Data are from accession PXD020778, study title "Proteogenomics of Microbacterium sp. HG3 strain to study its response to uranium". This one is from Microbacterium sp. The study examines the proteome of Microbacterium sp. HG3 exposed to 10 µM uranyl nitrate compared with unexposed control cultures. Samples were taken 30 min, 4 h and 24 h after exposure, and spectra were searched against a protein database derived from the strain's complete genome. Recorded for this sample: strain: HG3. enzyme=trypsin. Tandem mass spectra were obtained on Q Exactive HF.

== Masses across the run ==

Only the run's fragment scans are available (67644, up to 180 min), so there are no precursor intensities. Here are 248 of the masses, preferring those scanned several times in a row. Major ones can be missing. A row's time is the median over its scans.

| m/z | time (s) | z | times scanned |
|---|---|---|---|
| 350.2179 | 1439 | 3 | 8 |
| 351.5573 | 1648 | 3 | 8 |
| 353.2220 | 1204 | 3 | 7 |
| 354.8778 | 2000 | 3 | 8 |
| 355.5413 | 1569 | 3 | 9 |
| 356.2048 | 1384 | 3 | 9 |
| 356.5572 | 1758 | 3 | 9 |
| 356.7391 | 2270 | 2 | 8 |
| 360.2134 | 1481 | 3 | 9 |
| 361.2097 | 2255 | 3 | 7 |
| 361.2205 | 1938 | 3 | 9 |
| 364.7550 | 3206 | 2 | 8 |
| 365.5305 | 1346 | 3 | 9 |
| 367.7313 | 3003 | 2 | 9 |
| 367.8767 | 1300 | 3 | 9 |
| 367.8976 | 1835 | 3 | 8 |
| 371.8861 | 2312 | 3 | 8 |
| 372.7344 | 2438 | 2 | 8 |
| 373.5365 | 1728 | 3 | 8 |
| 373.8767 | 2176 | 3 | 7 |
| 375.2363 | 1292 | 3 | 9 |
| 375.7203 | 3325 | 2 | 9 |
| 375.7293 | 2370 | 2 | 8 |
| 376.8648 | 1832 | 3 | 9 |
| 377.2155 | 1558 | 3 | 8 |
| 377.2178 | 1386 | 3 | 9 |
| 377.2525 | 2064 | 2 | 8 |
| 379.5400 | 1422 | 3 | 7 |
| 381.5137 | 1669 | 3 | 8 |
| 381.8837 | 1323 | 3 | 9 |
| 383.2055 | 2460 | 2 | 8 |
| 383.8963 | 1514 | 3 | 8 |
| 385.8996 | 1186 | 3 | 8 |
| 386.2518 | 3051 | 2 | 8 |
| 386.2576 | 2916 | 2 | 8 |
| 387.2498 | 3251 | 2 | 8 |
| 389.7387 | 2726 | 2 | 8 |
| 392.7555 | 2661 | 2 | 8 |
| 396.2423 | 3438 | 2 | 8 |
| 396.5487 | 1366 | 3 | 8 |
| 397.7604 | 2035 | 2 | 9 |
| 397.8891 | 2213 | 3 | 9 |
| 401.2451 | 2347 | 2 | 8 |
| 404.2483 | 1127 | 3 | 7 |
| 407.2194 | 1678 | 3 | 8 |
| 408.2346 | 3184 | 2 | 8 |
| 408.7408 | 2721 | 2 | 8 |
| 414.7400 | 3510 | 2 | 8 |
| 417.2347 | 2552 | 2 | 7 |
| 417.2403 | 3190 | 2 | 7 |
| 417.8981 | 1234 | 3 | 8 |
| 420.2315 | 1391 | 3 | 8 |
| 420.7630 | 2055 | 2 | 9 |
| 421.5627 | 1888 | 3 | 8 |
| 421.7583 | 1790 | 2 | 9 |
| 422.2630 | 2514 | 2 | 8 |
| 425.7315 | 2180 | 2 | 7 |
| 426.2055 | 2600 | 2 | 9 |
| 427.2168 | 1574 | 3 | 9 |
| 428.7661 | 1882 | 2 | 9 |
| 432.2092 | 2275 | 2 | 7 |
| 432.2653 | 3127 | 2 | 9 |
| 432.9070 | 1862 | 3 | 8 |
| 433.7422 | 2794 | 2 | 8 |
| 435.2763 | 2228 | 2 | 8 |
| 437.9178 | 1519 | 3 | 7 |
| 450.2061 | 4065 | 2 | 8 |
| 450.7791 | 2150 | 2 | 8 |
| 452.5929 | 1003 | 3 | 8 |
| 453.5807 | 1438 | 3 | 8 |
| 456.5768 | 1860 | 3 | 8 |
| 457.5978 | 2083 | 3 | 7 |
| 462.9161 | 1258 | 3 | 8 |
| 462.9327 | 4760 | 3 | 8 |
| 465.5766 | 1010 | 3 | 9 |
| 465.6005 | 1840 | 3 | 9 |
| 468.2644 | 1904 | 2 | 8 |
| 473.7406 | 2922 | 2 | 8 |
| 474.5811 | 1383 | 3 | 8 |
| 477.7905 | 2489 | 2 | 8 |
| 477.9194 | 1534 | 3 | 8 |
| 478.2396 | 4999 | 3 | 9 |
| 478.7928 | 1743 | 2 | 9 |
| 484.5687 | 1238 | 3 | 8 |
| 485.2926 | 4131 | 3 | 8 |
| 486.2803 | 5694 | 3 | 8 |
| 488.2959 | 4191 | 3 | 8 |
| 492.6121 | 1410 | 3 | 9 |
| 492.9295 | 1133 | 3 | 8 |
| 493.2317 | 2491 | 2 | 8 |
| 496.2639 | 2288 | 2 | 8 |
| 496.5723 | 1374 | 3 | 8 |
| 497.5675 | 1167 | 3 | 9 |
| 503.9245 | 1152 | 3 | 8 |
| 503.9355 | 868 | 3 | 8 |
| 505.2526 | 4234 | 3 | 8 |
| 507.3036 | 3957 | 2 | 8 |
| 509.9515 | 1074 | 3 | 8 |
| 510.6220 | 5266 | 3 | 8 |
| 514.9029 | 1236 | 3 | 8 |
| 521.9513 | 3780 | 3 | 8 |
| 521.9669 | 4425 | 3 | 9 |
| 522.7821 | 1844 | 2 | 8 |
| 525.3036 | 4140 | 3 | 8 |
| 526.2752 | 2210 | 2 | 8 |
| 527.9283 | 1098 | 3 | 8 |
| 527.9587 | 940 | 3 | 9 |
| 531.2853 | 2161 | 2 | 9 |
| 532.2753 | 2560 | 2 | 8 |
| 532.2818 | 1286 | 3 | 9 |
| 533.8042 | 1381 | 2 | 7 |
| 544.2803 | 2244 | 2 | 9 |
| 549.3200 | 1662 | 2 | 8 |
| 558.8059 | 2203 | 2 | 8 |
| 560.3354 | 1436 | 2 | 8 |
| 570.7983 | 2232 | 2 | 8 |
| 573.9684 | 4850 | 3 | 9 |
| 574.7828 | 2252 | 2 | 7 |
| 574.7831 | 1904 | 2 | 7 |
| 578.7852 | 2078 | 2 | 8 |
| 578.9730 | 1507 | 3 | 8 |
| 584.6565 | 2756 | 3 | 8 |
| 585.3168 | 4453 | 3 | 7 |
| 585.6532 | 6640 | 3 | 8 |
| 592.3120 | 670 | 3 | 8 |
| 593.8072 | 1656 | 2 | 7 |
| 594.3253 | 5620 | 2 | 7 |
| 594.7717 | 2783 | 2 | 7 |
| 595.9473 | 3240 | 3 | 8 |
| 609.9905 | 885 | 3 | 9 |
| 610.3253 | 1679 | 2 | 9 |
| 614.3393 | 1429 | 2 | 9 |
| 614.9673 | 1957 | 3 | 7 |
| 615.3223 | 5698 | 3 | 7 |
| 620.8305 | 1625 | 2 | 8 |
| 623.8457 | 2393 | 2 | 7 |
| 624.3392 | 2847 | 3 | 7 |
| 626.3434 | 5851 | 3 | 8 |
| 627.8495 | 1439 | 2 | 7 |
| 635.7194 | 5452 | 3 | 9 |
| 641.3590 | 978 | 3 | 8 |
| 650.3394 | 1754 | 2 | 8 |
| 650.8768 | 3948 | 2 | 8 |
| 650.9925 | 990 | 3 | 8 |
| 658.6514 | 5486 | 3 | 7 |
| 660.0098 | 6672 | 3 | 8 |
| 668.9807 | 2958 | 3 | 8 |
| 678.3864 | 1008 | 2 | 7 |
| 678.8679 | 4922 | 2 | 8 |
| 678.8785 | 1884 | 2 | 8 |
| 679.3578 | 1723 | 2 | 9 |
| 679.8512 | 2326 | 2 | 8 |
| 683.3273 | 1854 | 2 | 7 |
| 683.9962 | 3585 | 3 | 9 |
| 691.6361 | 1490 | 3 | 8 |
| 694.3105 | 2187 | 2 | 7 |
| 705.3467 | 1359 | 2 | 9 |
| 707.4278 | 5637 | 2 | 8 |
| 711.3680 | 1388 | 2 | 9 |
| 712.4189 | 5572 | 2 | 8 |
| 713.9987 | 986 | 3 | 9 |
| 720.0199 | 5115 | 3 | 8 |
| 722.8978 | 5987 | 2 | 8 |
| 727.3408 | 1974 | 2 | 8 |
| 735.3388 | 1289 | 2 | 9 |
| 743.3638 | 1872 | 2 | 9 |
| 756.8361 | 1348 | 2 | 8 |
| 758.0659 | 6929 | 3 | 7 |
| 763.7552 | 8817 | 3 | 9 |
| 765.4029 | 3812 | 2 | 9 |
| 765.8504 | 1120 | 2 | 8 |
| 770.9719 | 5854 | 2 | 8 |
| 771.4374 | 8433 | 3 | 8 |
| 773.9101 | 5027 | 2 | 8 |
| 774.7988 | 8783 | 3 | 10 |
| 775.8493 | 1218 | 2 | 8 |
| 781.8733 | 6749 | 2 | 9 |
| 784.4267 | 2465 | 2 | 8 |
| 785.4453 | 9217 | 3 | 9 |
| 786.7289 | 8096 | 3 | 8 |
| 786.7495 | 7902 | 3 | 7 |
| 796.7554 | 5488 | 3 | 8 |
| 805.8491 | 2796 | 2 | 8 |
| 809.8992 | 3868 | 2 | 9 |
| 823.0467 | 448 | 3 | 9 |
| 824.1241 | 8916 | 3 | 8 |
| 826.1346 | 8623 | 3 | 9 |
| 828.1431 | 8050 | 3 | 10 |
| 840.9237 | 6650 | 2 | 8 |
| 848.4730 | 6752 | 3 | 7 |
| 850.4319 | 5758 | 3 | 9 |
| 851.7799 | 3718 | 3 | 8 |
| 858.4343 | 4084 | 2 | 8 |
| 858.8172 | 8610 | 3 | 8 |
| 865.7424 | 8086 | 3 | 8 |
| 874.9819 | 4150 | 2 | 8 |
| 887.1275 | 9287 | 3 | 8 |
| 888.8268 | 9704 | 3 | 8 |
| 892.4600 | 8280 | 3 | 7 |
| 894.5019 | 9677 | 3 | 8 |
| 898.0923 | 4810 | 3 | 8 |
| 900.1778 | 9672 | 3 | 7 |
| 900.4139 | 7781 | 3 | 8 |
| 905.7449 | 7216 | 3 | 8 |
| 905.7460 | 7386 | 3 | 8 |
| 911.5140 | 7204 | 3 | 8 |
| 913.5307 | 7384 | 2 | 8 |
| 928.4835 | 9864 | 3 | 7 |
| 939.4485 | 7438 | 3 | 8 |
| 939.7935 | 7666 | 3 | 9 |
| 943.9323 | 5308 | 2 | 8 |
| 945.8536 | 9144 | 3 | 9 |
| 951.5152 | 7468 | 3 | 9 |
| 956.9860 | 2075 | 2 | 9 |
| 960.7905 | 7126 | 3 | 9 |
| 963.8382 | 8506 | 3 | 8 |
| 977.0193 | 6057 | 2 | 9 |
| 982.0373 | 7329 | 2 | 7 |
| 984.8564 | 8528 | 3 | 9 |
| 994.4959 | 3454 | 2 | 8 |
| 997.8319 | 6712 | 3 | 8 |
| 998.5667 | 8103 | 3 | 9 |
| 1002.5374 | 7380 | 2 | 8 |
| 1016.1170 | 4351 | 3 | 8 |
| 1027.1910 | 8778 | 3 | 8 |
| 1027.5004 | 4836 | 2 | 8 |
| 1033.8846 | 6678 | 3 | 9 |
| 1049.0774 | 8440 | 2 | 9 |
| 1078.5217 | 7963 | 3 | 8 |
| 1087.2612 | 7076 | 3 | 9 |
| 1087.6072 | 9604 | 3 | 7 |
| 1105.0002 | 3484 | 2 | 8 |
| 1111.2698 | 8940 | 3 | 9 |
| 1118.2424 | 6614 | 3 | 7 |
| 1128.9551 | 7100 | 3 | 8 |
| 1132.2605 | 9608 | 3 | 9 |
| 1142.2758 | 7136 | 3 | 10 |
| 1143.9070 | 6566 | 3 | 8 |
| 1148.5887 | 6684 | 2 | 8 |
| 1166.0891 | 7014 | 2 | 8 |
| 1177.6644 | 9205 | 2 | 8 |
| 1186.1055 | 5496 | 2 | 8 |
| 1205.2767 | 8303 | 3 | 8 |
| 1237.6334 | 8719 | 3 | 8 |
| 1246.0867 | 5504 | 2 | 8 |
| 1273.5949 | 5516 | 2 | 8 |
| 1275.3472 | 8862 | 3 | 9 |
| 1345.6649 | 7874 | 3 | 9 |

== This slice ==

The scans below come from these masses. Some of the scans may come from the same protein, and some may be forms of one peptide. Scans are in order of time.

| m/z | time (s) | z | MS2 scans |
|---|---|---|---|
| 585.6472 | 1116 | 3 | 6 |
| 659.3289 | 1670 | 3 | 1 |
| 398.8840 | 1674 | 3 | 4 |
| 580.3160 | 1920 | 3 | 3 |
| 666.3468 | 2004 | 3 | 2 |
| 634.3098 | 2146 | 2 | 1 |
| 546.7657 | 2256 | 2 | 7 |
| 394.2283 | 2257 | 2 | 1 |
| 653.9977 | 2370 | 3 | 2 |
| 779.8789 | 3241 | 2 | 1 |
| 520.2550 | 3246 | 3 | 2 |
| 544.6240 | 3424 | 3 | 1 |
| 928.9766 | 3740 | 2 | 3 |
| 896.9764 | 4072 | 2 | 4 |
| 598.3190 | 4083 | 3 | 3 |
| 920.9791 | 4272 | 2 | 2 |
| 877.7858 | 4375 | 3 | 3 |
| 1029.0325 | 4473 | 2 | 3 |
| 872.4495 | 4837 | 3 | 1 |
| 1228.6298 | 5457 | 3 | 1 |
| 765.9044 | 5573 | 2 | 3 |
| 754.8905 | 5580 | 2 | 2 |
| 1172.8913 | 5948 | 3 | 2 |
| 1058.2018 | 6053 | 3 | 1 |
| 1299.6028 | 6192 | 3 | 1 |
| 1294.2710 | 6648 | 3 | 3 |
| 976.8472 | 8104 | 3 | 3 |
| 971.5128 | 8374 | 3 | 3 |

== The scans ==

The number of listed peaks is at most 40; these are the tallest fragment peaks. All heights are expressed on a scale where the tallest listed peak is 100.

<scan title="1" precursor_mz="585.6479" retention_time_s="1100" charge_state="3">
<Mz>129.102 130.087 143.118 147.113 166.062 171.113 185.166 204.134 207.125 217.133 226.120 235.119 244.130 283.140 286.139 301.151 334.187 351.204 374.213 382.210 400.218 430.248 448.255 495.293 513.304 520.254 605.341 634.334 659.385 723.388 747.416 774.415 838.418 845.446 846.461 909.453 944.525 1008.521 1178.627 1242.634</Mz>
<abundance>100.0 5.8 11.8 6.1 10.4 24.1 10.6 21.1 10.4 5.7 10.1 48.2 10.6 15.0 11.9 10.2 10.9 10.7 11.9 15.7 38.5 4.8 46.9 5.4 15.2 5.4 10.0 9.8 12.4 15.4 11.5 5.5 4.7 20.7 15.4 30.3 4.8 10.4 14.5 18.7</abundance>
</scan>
Identified fragments: 147.113 y1 +K, 204.134 y2 +G, 351.204 y3 +F, 448.255 y4 +P, 723.388 y6 +M(ox)K, 838.418 y7 +D, 909.453 y8 +A, 1008.521 y9 +V, 1242.634 y11 +PH, 171.113 b2 +IG, 286.139 b3 +D, 513.304 b5 +KV, 747.416 b7 +PH, 374.213 b7++, 129.102 y1-H2O, 130.087 y1-NH3, 430.248 y4-H2O, 659.385 y6-CH4SO, 774.415 y7-CH4SO, 944.525 y9-CH4SO, 1178.627 y11-CH4SO, 495.293 b5-H2O, 143.118 a2, 301.151 internal GDK, 334.187 internal VPH, 400.218 internal GDKV, 520.254 internal PHVAD
Sequence: IGDKVPHVADM(ox)KPFGK, 99%

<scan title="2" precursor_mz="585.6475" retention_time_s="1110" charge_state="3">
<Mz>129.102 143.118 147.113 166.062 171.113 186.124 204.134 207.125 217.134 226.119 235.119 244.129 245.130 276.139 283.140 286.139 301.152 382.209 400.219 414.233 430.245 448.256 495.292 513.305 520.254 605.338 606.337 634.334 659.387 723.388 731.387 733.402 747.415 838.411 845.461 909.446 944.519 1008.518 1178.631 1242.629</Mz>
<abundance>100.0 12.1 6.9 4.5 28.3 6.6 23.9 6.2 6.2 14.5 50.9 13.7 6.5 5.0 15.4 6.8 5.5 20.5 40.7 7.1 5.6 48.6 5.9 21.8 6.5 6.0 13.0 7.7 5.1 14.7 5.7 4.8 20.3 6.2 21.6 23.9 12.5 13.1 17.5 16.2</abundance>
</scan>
The same precursor as scan 1 and at about the same time. The peaks in common include scan 1's y1, y2, y4, y6, y7, y8, y9 and y11.
Identified fragments: 147.113 y1 +K, 204.134 y2 +G, 448.256 y4 +PF, 723.388 y6 +M(ox)K, 838.411 y7 +D, 909.446 y8 +A, 1008.518 y9 +V, 1242.629 y11 +PH, 171.113 b2 +IG, 286.139 b3 +D, 414.233 b4 +K, 513.305 b5 +V, 747.415 b7 +PH, 129.102 y1-H2O, 186.124 y2-H2O, 430.245 y4-H2O, 659.387 y6-CH4SO, 944.519 y9-CH4SO, 1178.631 y11-CH4SO, 495.292 b5-H2O, 143.118 a2, 301.152 internal GDK, 400.219 internal GDKV, 520.254 internal PHVAD
Sequence: IGDKVPHVADM(ox)KPFGK, 99%

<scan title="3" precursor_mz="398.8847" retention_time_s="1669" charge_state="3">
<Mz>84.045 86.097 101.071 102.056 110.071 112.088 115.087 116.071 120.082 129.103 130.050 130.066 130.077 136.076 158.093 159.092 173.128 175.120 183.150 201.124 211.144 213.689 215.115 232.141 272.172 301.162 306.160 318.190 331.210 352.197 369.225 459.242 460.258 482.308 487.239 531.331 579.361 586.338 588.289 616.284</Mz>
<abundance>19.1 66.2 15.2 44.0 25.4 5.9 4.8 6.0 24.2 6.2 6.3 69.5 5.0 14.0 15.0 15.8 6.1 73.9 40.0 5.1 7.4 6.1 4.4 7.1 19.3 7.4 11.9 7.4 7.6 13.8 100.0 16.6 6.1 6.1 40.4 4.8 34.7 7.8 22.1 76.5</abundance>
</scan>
Identified fragments: 175.120 y1 +R, 272.172 y2 +P, 369.225 y3 +P, 482.308 y4 +L, 579.361 y5 +P, 301.162 b3 +RSG, 487.239 b4 +W, 616.284 b5 +E, 158.093 y1-NH3, 352.197 y3-NH3, 588.289 a5, 183.150 internal PL-CO, 211.144 internal PL, 84.045 immonium E-H2O, 86.097 immonium L/I, 102.056 immonium E, 112.088 immonium R-NH3, 159.092 immonium W
Sequence: RSGWEPLPPR, 99%

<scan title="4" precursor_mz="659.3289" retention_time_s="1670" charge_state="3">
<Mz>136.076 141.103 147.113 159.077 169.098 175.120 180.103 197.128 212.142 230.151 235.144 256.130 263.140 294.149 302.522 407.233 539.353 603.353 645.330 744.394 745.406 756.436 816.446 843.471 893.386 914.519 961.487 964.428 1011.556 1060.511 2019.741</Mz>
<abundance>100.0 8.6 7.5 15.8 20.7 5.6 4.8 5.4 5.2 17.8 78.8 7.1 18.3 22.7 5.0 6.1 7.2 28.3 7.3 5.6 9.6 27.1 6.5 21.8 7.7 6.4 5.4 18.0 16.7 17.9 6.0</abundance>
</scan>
Identified fragments: 147.113 y1 +K, 294.149 y2 +M(ox), 407.233 y3 +I, 603.353 y5 +PV, 263.140 b2 +YV, 230.151 y2-CH4SO, 539.353 y5-CH4SO, 756.436 y7-NH3, 235.144 a2, 197.128 internal PV, 136.076 immonium Y
Sequence: YVM(ox)NDVDRHGGIPVIM(ox)K, 45%; else YVM(ox)NDVDRHGGIPVLM(ox)K, 45%
The sequence fits with Ile and with Leu.

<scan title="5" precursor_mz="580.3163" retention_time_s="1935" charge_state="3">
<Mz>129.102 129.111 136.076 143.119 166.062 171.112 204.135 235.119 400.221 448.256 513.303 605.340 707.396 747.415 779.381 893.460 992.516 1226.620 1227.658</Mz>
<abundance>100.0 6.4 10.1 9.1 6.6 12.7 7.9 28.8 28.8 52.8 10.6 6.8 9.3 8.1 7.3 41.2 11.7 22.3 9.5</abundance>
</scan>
Against scan 2, this peptide measures about 15.99 Da lighter. Recurring here: that scan's b2, b5, b7, y2 and y4. Moved by the same mass: that scan's y6 to 707.396, y8 to 893.460, y9 to 992.516, y11 to 1226.620.
Identified fragments: 204.135 y2 +GK, 448.256 y4 +PF, 707.396 y6 +MK, 893.460 y8 +AD, 992.516 y9 +V, 1226.620 y11 +PH, 171.112 b2 +IG, 513.303 b5 +DKV, 747.415 b7 +PH, 129.102 y1-H2O, 143.119 a2, 235.119 internal PH, 400.221 internal GDKV
Sequence: IGDKVPHVADMKPFGK, 90%

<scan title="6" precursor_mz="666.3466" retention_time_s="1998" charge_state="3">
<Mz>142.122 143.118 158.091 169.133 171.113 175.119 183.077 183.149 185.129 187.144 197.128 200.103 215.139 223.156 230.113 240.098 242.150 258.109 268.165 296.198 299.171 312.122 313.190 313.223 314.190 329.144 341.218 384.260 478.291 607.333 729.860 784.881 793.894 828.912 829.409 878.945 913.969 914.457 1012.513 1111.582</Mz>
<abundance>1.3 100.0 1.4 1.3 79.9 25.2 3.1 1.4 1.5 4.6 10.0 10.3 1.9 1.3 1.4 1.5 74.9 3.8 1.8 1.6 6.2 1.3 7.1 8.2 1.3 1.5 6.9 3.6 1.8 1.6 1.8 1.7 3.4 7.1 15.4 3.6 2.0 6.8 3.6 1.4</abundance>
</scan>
Identified fragments: 175.119 y1 +R, 478.291 y3 +FR, 607.333 y4 +E, 828.912 y14++, 913.969 y16++ +AV, 171.113 b2 +GI, 242.150 b3 +A, 341.218 b4 +V, 158.091 y1-NH3, 314.190 y2-NH3, 784.881 y13-NH3++, 143.118 a2, 313.223 a4, 185.129 internal IA, 200.103 internal AQ, 230.113 internal QE-CO, 240.098 internal QE-H2O, 258.109 internal QE, 268.165 internal PLG, 299.171 internal VAQ, 329.144 internal AQE
Sequence: GIAVAQEPLGHTSEEFRR, 90%

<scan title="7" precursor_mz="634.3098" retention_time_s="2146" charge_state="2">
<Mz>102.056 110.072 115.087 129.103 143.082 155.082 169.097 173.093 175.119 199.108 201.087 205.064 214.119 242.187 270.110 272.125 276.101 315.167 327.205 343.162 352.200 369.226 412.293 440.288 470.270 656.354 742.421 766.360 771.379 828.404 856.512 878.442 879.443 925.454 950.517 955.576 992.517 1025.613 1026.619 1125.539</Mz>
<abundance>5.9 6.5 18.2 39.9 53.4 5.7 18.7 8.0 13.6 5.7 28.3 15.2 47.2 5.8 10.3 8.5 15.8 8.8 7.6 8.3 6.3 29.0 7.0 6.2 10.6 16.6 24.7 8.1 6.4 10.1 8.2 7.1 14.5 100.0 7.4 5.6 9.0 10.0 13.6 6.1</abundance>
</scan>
Identified fragments: 175.119 y1 +R, 369.226 y3 +PP, 470.270 y4 +T, 656.354 y5 +W, 771.379 y6 +D, 828.404 y7 +G, 925.454 y8 +P, 1125.539 y10 +AE, 143.082 b2 +AA, 214.119 b3 +A, 343.162 b4 +E, 352.200 y3-NH3, 115.087 a2, 315.167 a4, 155.082 internal PG, 173.093 internal AE-CO, 199.108 internal TP, 201.087 internal AE, 270.110 internal PGD, 272.125 internal AAE, 102.056 immonium E
Sequence: AAAEPGDWTPPR, 99%

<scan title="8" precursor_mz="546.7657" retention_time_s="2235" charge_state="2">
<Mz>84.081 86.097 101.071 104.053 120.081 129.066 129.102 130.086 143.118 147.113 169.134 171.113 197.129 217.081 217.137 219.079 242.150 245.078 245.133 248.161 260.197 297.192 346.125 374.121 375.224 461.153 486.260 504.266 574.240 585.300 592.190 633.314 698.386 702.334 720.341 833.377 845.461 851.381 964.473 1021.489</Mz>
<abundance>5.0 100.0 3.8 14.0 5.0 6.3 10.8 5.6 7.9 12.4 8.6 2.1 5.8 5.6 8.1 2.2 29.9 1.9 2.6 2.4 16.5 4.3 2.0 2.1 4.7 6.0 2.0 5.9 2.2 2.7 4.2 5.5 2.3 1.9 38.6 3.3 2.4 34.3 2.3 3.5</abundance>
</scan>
Identified fragments: 147.113 y1 +K, 260.197 y2 +L, 375.224 y3 +D, 504.266 y4 +E, 633.314 y5 +E, 720.341 y6 +S, 851.381 y7 +M, 964.473 y8 +L, 1021.489 y9 +G, 129.066 b2 +AG, 242.150 b3 +L, 129.102 y1-H2O, 130.086 y1-NH3, 486.260 y4-H2O, 702.334 y6-H2O, 833.377 y7-H2O, 101.071 a2, 143.118 internal GL-CO, 171.113 internal GL, 217.081 internal SE, 217.137 internal LM-CO, 219.079 internal MS, 245.078 internal ED, 245.133 internal LM, 346.125 internal SEE, 374.121 internal EED, 461.153 internal SEED, 84.081 immonium K-NH3, 86.097 immonium L/I, 104.053 immonium M
Sequence: AGLMSEEDLK, 99%

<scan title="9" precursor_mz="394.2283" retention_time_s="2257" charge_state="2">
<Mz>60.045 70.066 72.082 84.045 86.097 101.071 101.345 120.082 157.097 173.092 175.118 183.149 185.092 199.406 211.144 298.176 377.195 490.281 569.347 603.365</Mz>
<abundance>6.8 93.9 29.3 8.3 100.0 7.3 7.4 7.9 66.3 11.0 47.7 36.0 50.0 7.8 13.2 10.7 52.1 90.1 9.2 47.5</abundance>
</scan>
Identified fragments: 175.118 y1 +R, 377.195 y3 +AM, 490.281 y4 +L, 603.365 y5 +L, 185.092 b2 +SP, 298.176 b3 +L, 60.045 a1, 157.097 a2, 183.149 internal PL-CO, 211.144 internal PL, 70.066 immonium P, 86.097 immonium L/I
Sequence: SPLLAMR, 99%

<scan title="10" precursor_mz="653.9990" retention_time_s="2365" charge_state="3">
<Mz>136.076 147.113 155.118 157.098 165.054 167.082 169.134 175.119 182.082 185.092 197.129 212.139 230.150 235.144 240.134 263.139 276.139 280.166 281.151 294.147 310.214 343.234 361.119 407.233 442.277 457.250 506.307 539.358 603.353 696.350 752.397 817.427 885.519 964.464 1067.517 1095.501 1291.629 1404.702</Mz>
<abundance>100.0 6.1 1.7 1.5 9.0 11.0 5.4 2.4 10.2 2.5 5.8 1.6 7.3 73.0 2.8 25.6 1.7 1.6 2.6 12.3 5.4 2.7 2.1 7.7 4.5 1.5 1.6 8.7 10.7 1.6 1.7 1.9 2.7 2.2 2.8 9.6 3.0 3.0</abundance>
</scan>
Identified fragments: 147.113 y1 +K, 294.147 y2 +M(ox), 407.233 y3 +I, 506.307 y4 +V, 603.353 y5 +P, 263.139 b2 +YV, 230.150 y2-CH4SO, 276.139 y2-H2O, 343.234 y3-CH4SO, 539.358 y5-CH4SO, 235.144 a2, 169.134 internal PV-CO, 197.129 internal PV, 310.214 internal IPV, 361.119 internal MND, 457.250 internal PVIM(ox), 136.076 immonium Y
Sequence: YVMNDVDRHGGIPVIM(ox)K, 45%; else YVMNDVDRHGGIPVLM(ox)K, 45%
The sequence fits with Ile and with Leu.

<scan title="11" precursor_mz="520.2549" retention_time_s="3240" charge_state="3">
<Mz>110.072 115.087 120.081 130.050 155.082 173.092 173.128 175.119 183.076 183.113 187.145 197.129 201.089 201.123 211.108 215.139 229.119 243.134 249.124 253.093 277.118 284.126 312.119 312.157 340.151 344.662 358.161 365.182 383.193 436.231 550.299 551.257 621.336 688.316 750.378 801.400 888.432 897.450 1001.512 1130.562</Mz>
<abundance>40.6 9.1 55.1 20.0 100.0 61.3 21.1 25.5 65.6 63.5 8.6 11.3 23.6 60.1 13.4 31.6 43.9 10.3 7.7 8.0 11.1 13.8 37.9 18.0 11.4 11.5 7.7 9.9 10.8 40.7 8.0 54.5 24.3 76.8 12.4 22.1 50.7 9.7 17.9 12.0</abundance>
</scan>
Identified fragments: 175.119 y1 +R, 436.231 y3 +FN, 551.257 y4 +D, 688.316 y5 +H, 344.662 y5++, 801.400 y6 +L, 888.432 y7 +S, 1001.512 y8 +L, 1130.562 y9 +E, 201.089 b2 +EA, 183.076 b2-H2O, 312.119 b3-H2O, 173.092 a2, 173.128 internal LS-CO, 183.113 internal LS-H2O, 201.123 internal LS, 211.108 internal EV-H2O, 215.139 internal EL-CO, 229.119 internal EV, 243.134 internal EL, 253.093 internal HD, 340.151 internal EVE-H2O, 358.161 internal EVE, 110.072 immonium H, 120.081 immonium F
Sequence: EAEVELSLHDFNR, 99%

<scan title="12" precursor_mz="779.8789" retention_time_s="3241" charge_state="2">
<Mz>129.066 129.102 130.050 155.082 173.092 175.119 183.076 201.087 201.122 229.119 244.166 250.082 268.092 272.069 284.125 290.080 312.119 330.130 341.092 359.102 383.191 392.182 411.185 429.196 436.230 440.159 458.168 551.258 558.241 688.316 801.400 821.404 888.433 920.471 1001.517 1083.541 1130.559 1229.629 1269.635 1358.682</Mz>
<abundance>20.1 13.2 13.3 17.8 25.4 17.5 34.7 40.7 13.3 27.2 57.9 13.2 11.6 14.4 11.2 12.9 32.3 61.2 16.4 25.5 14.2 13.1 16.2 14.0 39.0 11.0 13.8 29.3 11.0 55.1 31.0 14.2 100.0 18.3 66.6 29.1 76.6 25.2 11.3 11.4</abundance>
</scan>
Same neutral mass as scan 11, in a different charge state and at about the same time. Shared peaks include that scan's y1, y3, y4, y5, y6, y7, y8 and y9.
Identified fragments: 175.119 y1 +R, 436.230 y3 +FN, 551.258 y4 +D, 688.316 y5 +H, 801.400 y6 +L, 888.433 y7 +S, 1001.517 y8 +L, 1130.559 y9 +E, 1229.629 y10 +V, 1358.682 y11 +E, 201.087 b2 +EA, 330.130 b3 +E, 429.196 b4 +V, 558.241 b5 +E, 183.076 b2-H2O, 312.119 b3-H2O, 411.185 b4-H2O, 173.092 a2, 201.122 internal LS, 229.119 internal EV
Sequence: EAEVELSLHDFNR, 99%
Likely also present: EC(cam)SVYVEYVADPK/2 at m/z 779.86, with 244.166 y2, 290.080 b2, 821.404 y7, 920.471 y8, 1083.541 y9, 1269.635 y11

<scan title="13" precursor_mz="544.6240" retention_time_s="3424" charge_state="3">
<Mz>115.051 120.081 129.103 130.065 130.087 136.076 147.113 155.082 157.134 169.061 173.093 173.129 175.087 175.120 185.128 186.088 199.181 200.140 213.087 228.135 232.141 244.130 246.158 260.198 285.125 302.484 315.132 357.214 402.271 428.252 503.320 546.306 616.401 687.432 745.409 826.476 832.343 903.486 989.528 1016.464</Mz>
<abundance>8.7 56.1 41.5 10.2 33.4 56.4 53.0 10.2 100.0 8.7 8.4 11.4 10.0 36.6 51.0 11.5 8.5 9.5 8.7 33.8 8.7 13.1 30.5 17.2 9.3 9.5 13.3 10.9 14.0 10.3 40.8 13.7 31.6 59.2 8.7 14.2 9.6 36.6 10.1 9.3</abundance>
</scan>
Identified fragments: 147.113 y1 +K, 260.198 y2 +I, 402.271 y4 +AA, 503.320 y5 +T, 616.401 y6 +I, 687.432 y7 +A, 115.051 b2 +GG, 832.343 b8, 1016.464 b10 +LA, 129.103 y1-H2O, 130.087 y1-NH3, 244.130 internal TAA, 357.214 internal AITA
Sequence: GGPGMREM(ox)LAITAAIK, 65%; else GGPGM(ox)REMLAITAAIK, 30%
The peaks do not settle the modification site.

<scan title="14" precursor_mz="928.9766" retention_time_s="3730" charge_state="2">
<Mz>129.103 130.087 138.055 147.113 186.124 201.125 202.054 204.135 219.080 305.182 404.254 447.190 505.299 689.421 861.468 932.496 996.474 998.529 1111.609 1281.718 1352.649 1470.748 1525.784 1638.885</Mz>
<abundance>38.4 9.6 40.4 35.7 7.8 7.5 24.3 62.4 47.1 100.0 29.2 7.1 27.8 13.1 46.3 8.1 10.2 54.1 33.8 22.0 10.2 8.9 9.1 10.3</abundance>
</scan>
Identified fragments: 147.113 y1 +K, 204.135 y2 +G, 305.182 y3 +T, 404.254 y4 +V, 505.299 y5 +T, 689.421 y7 +AL, 861.468 y9 +GD, 998.529 y10 +H, 1111.609 y11 +L, 1281.718 y13 +GL, 1525.784 y15 +DE, 1638.885 y16 +L, 219.080 b2 +AM(ox), 447.190 b4 +LD, 996.474 b9, 1352.649 b13, 129.103 y1-H2O, 130.087 y1-NH3, 186.124 y2-H2O, 201.125 internal TV
Sequence: AM(ox)LDEGLLHGDALTVTGK, 99%

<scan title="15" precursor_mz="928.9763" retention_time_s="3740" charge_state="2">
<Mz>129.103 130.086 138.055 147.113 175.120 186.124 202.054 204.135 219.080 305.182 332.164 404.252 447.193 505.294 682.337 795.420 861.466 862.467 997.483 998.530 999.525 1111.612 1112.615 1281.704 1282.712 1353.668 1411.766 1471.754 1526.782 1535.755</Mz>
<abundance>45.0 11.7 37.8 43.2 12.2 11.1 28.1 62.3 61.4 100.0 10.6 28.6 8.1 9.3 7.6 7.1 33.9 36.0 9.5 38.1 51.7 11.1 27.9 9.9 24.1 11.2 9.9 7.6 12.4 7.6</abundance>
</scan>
Same precursor as scan 14 and at about the same time. The peaks in common include that scan's y2, y3, y4, y5, y9, y10, y11 and y13.
Identified fragments: 147.113 y1 +K, 204.135 y2 +G, 305.182 y3 +T, 404.252 y4 +V, 505.294 y5 +T, 861.466 y9, 998.530 y10 +H, 1111.612 y11 +L, 1281.704 y13 +GL, 219.080 b2 +AM(ox), 332.164 b3 +L, 447.193 b4 +D, 129.103 y1-H2O, 130.086 y1-NH3, 186.124 y2-H2O, 682.337 b7-CH4SO, 795.420 b8-CH4SO, 862.467 y9 isotope
Sequence: AM(ox)LDEGLLHGDALTVTGK, 99%

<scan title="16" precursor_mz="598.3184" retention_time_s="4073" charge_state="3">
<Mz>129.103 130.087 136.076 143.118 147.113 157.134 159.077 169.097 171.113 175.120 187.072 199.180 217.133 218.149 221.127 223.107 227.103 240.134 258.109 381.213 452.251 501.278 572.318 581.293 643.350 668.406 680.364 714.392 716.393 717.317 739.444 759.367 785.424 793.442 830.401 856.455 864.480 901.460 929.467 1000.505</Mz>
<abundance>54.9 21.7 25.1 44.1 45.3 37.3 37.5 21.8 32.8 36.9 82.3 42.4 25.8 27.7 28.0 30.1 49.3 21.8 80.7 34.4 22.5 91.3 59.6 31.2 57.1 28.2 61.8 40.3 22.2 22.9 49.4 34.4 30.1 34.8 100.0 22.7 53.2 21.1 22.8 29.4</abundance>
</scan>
Identified fragments: 147.113 y1 +K, 218.149 y2 +A, 381.213 y3 +Y, 452.251 y4 +A, 581.293 y5 +E, 680.364 y6 +V, 793.442 y7 +L, 864.480 y8 +A, 759.367 b7, 830.401 b8 +A, 929.467 b9 +V, 1000.505 b10 +A, 129.103 y1-H2O, 130.087 y1-NH3, 136.076 immonium Y
Sequence: LTGRSDEAVALVEAYAK, 99%
Likely also present: DAALNPAAAAAAAAAAPASAR/3 at m/z 598.31, with 175.120 y1, 187.072 b2, 258.109 b3, 501.278 y5, 572.318 y6, 643.350 y7, 714.392 y8, 785.424 y9

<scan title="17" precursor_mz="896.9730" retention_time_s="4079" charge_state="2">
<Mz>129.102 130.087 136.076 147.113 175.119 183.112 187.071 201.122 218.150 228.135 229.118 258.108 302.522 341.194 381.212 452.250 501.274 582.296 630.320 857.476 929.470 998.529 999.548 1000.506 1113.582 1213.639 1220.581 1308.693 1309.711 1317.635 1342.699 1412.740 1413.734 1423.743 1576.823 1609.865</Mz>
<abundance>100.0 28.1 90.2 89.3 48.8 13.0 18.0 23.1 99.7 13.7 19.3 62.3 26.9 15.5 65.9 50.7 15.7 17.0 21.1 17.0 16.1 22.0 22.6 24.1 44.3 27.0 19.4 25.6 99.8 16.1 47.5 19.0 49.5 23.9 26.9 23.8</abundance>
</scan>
The same neutral mass as scan 16, in a different charge state and at about the same time. Recurring here: that scan's b9, b10, y1, y2, y3 and y4.
Identified fragments: 147.113 y1 +K, 218.150 y2 +A, 381.212 y3 +Y, 452.250 y4 +A, 630.320 b6, 929.470 b9 +EAV, 1000.506 b10 +A, 1113.582 b11 +L, 1412.740 b14 +VEA, 129.102 y1-H2O, 130.087 y1-NH3, 201.122 y2-NH3, 229.118 internal VE, 136.076 immonium Y
Sequence: LTGRSDEAVALVEAYAK, 99%

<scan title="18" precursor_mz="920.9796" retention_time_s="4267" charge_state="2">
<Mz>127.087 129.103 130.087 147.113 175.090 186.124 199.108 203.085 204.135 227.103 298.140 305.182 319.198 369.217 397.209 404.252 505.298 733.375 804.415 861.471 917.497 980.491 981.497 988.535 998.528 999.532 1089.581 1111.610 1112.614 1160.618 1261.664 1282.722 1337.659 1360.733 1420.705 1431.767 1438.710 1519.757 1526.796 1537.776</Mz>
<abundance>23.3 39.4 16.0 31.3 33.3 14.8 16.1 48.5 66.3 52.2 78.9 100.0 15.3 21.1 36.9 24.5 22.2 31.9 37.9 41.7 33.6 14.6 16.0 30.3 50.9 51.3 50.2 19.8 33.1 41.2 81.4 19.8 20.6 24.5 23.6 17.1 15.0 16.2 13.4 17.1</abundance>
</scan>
Compared with scan 15, the neutral mass is about 15.99 Da lighter. Shared peaks include scan 15's y1, y2, y3, y4, y5, y9, y10 and y11. Moved by the same mass: scan 15's b2 to 203.085.
Identified fragments: 147.113 y1 +K, 204.135 y2 +G, 305.182 y3 +T, 404.252 y4 +V, 505.298 y5 +T, 861.471 y9, 998.528 y10 +H, 1111.610 y11 +L, 203.085 b2 +AM, 980.491 b9, 129.103 y1-H2O, 130.087 y1-NH3, 186.124 y2-H2O, 981.497 y10-NH3, 175.090 a2, 999.532 y10 isotope
Sequence: AMLDEGLLHGDALTVTGK, 99%
Likely also present: LAPEAVTATALAGEDITAK/2 at m/z 921.50, with 319.198 y3, 733.375 y7, 804.415 y8, 917.497 y9, 988.535 y10, 1089.581 y11, 1160.618 y12, 1261.664 y13, 1360.733 y14, 1431.767 y15

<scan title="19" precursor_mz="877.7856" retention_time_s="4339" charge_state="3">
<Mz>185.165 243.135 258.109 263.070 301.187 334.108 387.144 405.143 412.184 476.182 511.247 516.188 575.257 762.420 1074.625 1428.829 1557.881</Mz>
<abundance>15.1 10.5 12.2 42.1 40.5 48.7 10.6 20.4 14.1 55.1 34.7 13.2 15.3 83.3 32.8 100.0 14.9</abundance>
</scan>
Identified fragments: 301.187 y3 +GPK, 1074.625 y9, 1428.829 y13, 1557.881 y14 +E, 405.143 b4, 476.182 b5 +A, 575.257 b6 +V, 412.184 b5-CH4SO, 243.135 internal EI, 258.109 internal AEG, 263.070 internal M(ox)D, 334.108 internal AM(ox)D
Sequence: AAM(ox)DAVAEGEIEPGTVIVIRYEGPK, 90%

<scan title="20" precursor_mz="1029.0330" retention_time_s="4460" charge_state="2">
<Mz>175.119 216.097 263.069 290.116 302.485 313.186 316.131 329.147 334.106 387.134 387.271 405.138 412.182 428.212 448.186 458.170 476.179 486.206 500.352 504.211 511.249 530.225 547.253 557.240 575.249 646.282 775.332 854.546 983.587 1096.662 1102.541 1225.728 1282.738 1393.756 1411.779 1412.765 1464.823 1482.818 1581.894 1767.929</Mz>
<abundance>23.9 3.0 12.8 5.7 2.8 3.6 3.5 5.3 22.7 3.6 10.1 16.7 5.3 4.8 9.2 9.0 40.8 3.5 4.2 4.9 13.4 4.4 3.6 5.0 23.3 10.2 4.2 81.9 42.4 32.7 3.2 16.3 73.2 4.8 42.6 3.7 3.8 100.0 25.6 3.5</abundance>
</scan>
Compared with scan 19, this peptide measures about 574.28 Da lighter. Shared peaks include that scan's b4, b5 and b6. Shifted by that mass: that scan's y9 to 500.352 (y4 here), y13 to 854.546 (y8 here), y14 to 983.587 (y9 here).
Identified fragments: 175.119 y1 +R, 387.271 y3 +VI, 500.352 y4 +I, 854.546 y8, 983.587 y9 +E, 1096.662 y10 +I, 1225.728 y11 +E, 1282.738 y12 +G, 1411.779 y13 +E, 1482.818 y14 +A, 1581.894 y15 +V, 1767.929 y17 +DA, 290.116 b3 +AAM(ox), 405.138 b4 +D, 476.179 b5 +A, 575.249 b6 +V, 646.282 b7 +A, 775.332 b8 +E, 1393.756 y13-H2O, 1464.823 y14-H2O, 387.134 b4-H2O, 412.182 b5-CH4SO, 458.170 b5-H2O, 511.249 b6-CH4SO, 557.240 b6-H2O, 448.186 a5, 547.253 a6, 263.069 internal M(ox)D, 334.106 internal AM(ox)D
Sequence: AAM(ox)DAVAEGEIEPGTVIVIR, 99%

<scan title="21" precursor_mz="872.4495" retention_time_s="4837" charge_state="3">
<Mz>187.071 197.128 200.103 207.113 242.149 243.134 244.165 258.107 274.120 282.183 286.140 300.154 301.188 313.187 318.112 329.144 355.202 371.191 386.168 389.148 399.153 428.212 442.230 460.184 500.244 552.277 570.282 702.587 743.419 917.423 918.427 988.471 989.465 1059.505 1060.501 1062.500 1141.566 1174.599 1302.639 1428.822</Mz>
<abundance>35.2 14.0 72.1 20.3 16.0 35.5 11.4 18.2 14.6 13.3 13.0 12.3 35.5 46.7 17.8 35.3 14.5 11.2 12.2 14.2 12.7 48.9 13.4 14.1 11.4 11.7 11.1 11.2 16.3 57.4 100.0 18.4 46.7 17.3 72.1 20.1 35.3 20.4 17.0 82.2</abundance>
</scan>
Against scan 19, this peptide measures about 16.01 Da lighter. Shared peaks include that scan's y3 and y13. Moved by the same mass: that scan's b5 to 460.184.
Identified fragments: 244.165 y2 +PK, 301.188 y3 +G, 1428.822 y13, 274.120 b3 +AAM, 389.148 b4 +D, 460.184 b5 +A
Sequence: AAMDAVAEGEIEPGTVIVIRYEGPK, 90%
Likely also present: AQLEQIAAPGSEWWR/2 at m/z 871.44, with 200.103 b2, 313.187 b3, 442.230 b4, 917.423 y7, 1059.505 y9

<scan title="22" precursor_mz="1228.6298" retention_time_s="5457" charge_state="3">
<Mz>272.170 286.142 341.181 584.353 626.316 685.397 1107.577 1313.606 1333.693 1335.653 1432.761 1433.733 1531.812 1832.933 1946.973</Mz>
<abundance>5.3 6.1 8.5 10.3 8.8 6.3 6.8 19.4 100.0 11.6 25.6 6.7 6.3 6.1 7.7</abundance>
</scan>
Identified fragments: 272.170 y2 +PR, 584.353 y5 +PSK, 685.397 y6 +T, 1107.577 y9 +FQF, 1333.693 y11 +PE, 1432.761 y12 +V, 1531.812 y13 +V, 1832.933 y16 +DDA, 286.142 b3 +DVA, 626.316 b6 +PKD, 341.181 internal PKD
Sequence: DVAPKDPQGESTITAQVIDDAVVPEFQFTPSKPR selected as M+1, 85%

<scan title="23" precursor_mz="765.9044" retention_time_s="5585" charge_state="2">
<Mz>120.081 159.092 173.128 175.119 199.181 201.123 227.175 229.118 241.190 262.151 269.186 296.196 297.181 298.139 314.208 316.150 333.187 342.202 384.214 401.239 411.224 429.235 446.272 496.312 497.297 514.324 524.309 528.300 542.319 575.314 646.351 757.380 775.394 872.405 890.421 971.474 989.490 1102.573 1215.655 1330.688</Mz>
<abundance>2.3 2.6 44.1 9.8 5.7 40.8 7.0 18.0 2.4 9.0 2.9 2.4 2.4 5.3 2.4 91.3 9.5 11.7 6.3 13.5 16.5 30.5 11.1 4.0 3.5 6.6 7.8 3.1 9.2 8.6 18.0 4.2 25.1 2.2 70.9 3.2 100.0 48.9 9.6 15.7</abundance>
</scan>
Identified fragments: 175.119 y1 +R, 262.151 y2 +S, 333.187 y3 +A, 446.272 y4 +L, 575.314 y5 +E, 646.351 y6 +A, 775.394 y7 +E, 890.421 y8 +D, 989.490 y9 +V, 1102.573 y10 +L, 1215.655 y11 +L, 1330.688 y12 +D, 201.123 b2 +SL, 316.150 b3 +D, 429.235 b4 +L, 542.319 b5 +L, 872.405 y8-H2O, 971.474 y9-H2O, 298.139 b3-H2O, 411.224 b4-H2O, 524.309 b5-H2O, 173.128 a2, 401.239 a4, 514.324 a5, 199.181 internal LL-CO, 227.175 internal LL, 229.118 internal LD, 342.202 internal LDL
Sequence: SLDLLVDEAELASR, 99%

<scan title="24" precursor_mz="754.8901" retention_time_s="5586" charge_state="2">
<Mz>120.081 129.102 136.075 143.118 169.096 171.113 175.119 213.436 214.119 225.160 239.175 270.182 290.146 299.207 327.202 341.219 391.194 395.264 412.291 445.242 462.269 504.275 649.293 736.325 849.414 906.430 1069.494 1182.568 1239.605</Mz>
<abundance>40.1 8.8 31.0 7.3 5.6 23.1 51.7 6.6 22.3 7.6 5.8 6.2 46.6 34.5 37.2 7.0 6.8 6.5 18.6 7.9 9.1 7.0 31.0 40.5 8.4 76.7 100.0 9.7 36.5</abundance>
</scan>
Identified fragments: 175.119 y1 +R, 290.146 y2 +D, 649.293 y5 +PFD, 736.325 y6 +S, 849.414 y7 +L, 906.430 y8 +G, 1069.494 y9 +Y, 1182.568 y10 +L, 1239.605 y11 +G, 171.113 b2 +IG, 270.182 b3 +V, 327.202 b4 +G, 143.118 a2, 299.207 a4, 214.119 internal GVG, 391.194 internal GLYG, 445.242 internal LSPF, 120.081 immonium F, 136.075 immonium Y
Sequence: IGVGLYGLSPFDDR, 99%

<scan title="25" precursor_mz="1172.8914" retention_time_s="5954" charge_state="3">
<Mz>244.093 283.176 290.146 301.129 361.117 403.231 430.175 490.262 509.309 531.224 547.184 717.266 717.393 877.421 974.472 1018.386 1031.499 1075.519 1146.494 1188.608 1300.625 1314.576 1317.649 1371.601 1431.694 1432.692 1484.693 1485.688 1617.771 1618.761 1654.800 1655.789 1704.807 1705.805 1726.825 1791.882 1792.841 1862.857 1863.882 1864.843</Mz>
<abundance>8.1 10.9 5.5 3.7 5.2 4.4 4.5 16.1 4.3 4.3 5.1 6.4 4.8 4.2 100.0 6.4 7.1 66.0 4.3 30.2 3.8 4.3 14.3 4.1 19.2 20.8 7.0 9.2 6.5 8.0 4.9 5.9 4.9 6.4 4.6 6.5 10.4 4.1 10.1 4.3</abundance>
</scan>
Identified fragments: 290.146 y2 +DR, 403.231 y3 +L, 490.262 y4 +S, 717.393 y6 +NL, 877.421 y7 +C(cam), 974.472 y8 +P, 1075.519 y9 +T, 1188.608 y10 +I, 1317.649 y11 +E, 1431.694 y12 +N, 1617.771 y13 +W, 1704.807 y14 +S, 1862.857 y16 +AS, 531.224 b6, 1018.386 b10, 1146.494 b11 +K, 1371.601 b13 +PQ, 1484.693 b14 +I, 1654.800 b16 +GI, 1300.625 y11-NH3, 244.093 internal NE, 301.129 internal WN, 361.117 internal GMGD, 430.175 internal WNE, 509.309 internal PQIGI, 1432.692 y12 isotope, 1485.688 b14 isotope, 1618.761 y13 isotope, 1705.805 y14 isotope
Sequence: AVGMGDADWDKPQIGIASSWNEITPC(cam)NLSLDR, 99%

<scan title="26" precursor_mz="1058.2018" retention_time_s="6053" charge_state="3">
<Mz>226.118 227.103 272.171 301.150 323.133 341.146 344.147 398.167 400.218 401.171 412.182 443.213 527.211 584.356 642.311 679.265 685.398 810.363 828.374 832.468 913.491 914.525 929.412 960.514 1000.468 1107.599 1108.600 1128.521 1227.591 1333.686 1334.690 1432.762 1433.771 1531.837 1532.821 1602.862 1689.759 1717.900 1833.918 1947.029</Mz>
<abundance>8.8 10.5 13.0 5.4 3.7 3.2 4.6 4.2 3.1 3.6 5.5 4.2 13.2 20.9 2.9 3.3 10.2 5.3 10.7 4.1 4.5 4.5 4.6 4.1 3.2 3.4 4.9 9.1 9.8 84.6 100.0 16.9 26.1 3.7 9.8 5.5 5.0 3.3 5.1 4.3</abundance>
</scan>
Identified fragments: 272.171 y2 +PR, 584.356 y5 +PSK, 685.398 y6 +T, 832.468 y7 +F, 960.514 y8 +Q, 1107.599 y9 +F, 1333.686 y11 +PE, 1432.762 y12 +V, 1531.837 y13 +V, 1602.862 y14 +A, 1717.900 y15 +D, 341.146 b3 +DPQ, 398.167 b4 +G, 527.211 b5 +E, 828.374 b8 +STI, 929.412 b9 +T, 1000.468 b10 +A, 1128.521 b11 +Q, 1227.591 b12 +V, 323.133 b3-H2O, 810.363 b8-H2O, 226.118 internal PQ, 227.103 internal PE, 301.150 internal TAQ, 344.147 internal IDD, 400.218 internal TAQV, 412.182 internal PQGE, 443.213 internal VIDD, 1334.690 y11 isotope, 1433.771 y12 isotope
Sequence: DPQGESTITAQVIDDAVVPEFQFTPSKPR, 99%

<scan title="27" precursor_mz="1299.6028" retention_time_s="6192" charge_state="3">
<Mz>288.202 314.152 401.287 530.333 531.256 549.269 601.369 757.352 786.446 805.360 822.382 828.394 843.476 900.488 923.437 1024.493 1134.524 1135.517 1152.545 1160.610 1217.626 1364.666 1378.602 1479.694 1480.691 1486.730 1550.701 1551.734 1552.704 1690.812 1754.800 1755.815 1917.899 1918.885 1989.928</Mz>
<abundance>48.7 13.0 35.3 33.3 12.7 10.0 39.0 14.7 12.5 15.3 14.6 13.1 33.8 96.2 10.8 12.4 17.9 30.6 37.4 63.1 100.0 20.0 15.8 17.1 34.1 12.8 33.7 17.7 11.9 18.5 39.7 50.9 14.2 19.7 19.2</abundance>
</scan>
Identified fragments: 288.202 y2 +LR, 401.287 y3 +L, 530.333 y4 +E, 601.369 y5 +A, 786.446 y7 +GQ, 843.476 y8 +G, 900.488 y9 +G, 1160.610 y11 +PY, 1217.626 y12 +G, 1364.666 y13 +M(ox), 1479.694 y14 +D, 1550.701 y15 +A, 1754.800 y17 +GF, 1917.899 y18 +Y, 549.269 b5, 822.382 b7 +C(cam)L, 923.437 b8 +T, 1024.493 b9 +T, 1152.545 b10 +Q, 1486.730 y15-CH4SO, 531.256 b5-H2O, 805.360 b7-NH3, 1134.524 b10-H2O, 1135.517 b10-NH3, 1755.815 y17 isotope
Sequence: GLTNYC(cam)LTTQPEPSFAGAAYGFADM(ox)GPYGGGQAELLR, 99%

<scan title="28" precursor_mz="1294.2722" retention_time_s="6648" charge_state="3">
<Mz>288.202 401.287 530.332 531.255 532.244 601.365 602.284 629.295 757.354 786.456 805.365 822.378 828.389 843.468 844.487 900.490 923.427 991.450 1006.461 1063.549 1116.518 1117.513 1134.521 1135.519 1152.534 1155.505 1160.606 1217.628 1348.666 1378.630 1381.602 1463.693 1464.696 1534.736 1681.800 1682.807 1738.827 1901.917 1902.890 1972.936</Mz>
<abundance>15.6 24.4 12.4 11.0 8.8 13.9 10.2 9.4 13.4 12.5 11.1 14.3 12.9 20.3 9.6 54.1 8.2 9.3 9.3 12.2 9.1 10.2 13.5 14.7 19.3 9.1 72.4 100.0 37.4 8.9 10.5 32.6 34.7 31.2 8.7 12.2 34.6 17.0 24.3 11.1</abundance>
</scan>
Against scan 27, this peptide measures about 15.99 Da lighter. The peaks in common include scan 27's y3, y4, y5, y7, y8, y9, y11 and y12. Shifted by that mass: that scan's y13 to 1348.666, y14 to 1463.693, y15 to 1534.736, y17 to 1738.827.
Identified fragments: 288.202 y2 +LR, 401.287 y3 +L, 530.332 y4 +E, 601.365 y5 +A, 786.456 y7 +GQ, 843.468 y8 +G, 900.490 y9 +G, 1063.549 y10 +Y, 1160.606 y11 +P, 1217.628 y12 +G, 1348.666 y13 +M, 1463.693 y14 +D, 1534.736 y15 +A, 1681.800 y16 +F, 1738.827 y17 +G, 1972.936 y19 +AY, 822.378 b7, 923.427 b8 +T, 1152.534 b10 +TQ, 1378.630 b12 +PE, 531.255 b5-H2O, 532.244 b5-NH3, 805.365 b7-NH3, 1006.461 b9-H2O, 1134.521 b10-H2O, 1135.519 b10-NH3, 629.295 internal PEPSFA, 1464.696 y14 isotope, 1682.807 y16 isotope
Sequence: GLTNYC(cam)LTTQPEPSFAGAAYGFADMGPYGGGQAELLR, 99%

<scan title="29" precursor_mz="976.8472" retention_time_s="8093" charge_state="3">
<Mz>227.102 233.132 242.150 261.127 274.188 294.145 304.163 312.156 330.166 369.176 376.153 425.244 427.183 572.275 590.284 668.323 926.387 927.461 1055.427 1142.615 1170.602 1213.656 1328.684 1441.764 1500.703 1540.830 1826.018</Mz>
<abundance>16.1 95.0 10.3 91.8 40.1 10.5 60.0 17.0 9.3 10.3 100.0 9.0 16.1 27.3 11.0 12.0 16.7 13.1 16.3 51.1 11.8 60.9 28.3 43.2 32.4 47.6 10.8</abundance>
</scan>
Identified fragments: 304.163 y2 +ER, 1142.615 y10, 1213.656 y11 +A, 1328.684 y12 +D, 1441.764 y13 +L, 1540.830 y14 +V, 1826.018 y17 +ATI, 261.127 b2 +M(ox)L, 376.153 b3 +D, 590.284 b5 +LT, 312.156 b3-CH4SO, 572.275 b5-H2O, 233.132 a2, 330.166 internal DLT
Sequence: M(ox)LDLTIADDVATIVLDAPSKLNALDER, 90%

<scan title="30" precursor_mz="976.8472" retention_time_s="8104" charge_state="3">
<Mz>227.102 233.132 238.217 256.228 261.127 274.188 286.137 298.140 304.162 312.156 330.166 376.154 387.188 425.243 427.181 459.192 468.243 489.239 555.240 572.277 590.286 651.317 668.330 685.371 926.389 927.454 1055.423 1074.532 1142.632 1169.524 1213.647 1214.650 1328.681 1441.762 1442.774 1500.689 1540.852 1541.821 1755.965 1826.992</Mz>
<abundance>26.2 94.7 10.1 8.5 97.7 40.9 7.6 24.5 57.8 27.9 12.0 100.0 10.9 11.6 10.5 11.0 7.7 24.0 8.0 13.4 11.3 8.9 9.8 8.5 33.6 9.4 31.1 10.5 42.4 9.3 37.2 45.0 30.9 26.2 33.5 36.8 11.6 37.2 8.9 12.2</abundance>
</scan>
The same precursor as scan 29 and at about the same time. The peaks in common include that scan's b2, b3, b5, y2, y11, y12 and y13.
Identified fragments: 304.162 y2 +ER, 1213.647 y11, 1328.681 y12 +D, 1441.762 y13 +L, 261.127 b2 +M(ox)L, 376.154 b3 +D, 489.239 b4 +L, 590.286 b5 +T, 312.156 b3-CH4SO, 425.243 b4-CH4SO, 572.277 b5-H2O, 233.132 a2, 330.166 internal DLT, 387.188 internal DVAT, 1214.650 y11 isotope, 1442.774 y13 isotope
Sequence: M(ox)LDLTIADDVATIVLDAPSKLNALDER, 90%

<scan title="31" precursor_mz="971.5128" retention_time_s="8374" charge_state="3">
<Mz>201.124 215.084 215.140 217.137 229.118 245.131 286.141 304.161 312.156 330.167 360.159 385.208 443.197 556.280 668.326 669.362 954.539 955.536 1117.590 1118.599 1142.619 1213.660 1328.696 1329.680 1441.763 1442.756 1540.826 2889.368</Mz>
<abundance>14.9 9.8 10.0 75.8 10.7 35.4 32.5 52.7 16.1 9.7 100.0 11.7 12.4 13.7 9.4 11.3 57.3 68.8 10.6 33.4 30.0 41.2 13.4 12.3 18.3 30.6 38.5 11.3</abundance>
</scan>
Against scan 29, this peptide measures about 16.00 Da lighter. The peaks in common include that scan's y2, y10, y11, y12, y13 and y14. Moved by the same mass: that scan's b2 to 245.131, b3 to 360.159.
Identified fragments: 304.161 y2 +ER, 1142.619 y10, 1213.660 y11 +A, 1328.696 y12 +D, 1441.763 y13 +L, 1540.826 y14 +V, 245.131 b2 +ML, 360.159 b3 +D, 954.539 y18-NH3++, 556.280 b5-H2O, 669.362 b6-H2O, 217.137 a2, 201.124 internal LD-CO, 215.140 internal LT, 229.118 internal LD, 286.141 internal DVA, 312.156 internal DLT-H2O, 330.167 internal DLT, 1442.756 y13 isotope
Sequence: MLDLTIADDVATIVLDAPSKLNALDER, 90%

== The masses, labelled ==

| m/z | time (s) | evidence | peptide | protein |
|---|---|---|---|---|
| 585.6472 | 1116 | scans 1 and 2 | IGDKVPHVADM(ox)KPFGK | ilvD |
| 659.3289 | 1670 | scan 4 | YVM(ox)NDVDRHGGIPVIM(ox)K (I or L uncertain) | ilvD |
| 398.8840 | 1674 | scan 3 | RSGWEPLPPR | ilvD |
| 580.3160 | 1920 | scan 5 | IGDKVPHVADMKPFGK | ilvD |
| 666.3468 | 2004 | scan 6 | GIAVAQEPLGHTSEEFRR | non-specific protein-tyrosine kinase (A0AAD3ZXN1) |
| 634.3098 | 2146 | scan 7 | AAAEPGDWTPPR | - |
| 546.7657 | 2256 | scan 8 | AGLMSEEDLK | ilvD |
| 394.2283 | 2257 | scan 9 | SPLLAMR | non-specific protein-tyrosine kinase (A0AAD3ZXN1) |
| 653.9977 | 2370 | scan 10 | YVMNDVDRHGGIPVIM(ox)K (I or L uncertain) | ilvD |
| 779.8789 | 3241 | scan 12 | EAEVELSLHDFNR | ilvD |
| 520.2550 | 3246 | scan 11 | EAEVELSLHDFNR | ilvD |
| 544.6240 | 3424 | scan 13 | GGPGMREM(ox)LAITAAIK (site uncertain) | ilvD |
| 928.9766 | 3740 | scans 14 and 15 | AM(ox)LDEGLLHGDALTVTGK | ilvD |
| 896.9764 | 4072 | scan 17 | LTGRSDEAVALVEAYAK | - |
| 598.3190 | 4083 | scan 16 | LTGRSDEAVALVEAYAK | - |
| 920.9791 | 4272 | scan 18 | AMLDEGLLHGDALTVTGK | ilvD |
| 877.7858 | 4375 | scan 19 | AAM(ox)DAVAEGEIEPGTVIVIRYEGPK | ilvD |
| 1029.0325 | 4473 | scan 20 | AAM(ox)DAVAEGEIEPGTVIVIR | ilvD |
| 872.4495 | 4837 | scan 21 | AAMDAVAEGEIEPGTVIVIRYEGPK | ilvD |
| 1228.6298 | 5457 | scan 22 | DVAPKDPQGESTITAQVIDDAVVPEFQFTPSKPR selected as M+1 | non-specific protein-tyrosine kinase (A0AAD3ZXN1) |
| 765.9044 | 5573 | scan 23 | SLDLLVDEAELASR | ilvD |
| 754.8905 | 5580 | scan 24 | IGVGLYGLSPFDDR | - |
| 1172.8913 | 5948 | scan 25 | AVGMGDADWDKPQIGIASSWNEITPC(cam)NLSLDR | ilvD |
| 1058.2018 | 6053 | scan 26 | DPQGESTITAQVIDDAVVPEFQFTPSKPR | non-specific protein-tyrosine kinase (A0AAD3ZXN1) |
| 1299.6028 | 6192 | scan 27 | GLTNYC(cam)LTTQPEPSFAGAAYGFADM(ox)GPYGGGQAELLR | - |
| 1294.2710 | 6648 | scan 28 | GLTNYC(cam)LTTQPEPSFAGAAYGFADMGPYGGGQAELLR | - |
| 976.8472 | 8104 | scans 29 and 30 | M(ox)LDLTIADDVATIVLDAPSKLNALDER | - |
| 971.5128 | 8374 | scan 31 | MLDLTIADDVATIVLDAPSKLNALDER | - |

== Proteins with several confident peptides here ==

- Scans 1, 2, 3, 4, 5, 8, 10, 11, 12, 13, 14, 15, 18, 19, 20, 21, 23 and 25: 11 peptides of Dihydroxy-acid dehydratase (ilvD, A0AAD3X7C0, Microbacterium maritypicum). These scans cover residues 36-67, 189-198, 300-363, 431-471 and 526-549 of its 572 residues.
- Scans 6, 9, 22 and 26: 4 peptides of non-specific protein-tyrosine kinase (F6W70_12350, A0AAD3ZXN1, Microbacterium maritypicum). These scans cover residues 147-180 and 228-252 of its 450 residues.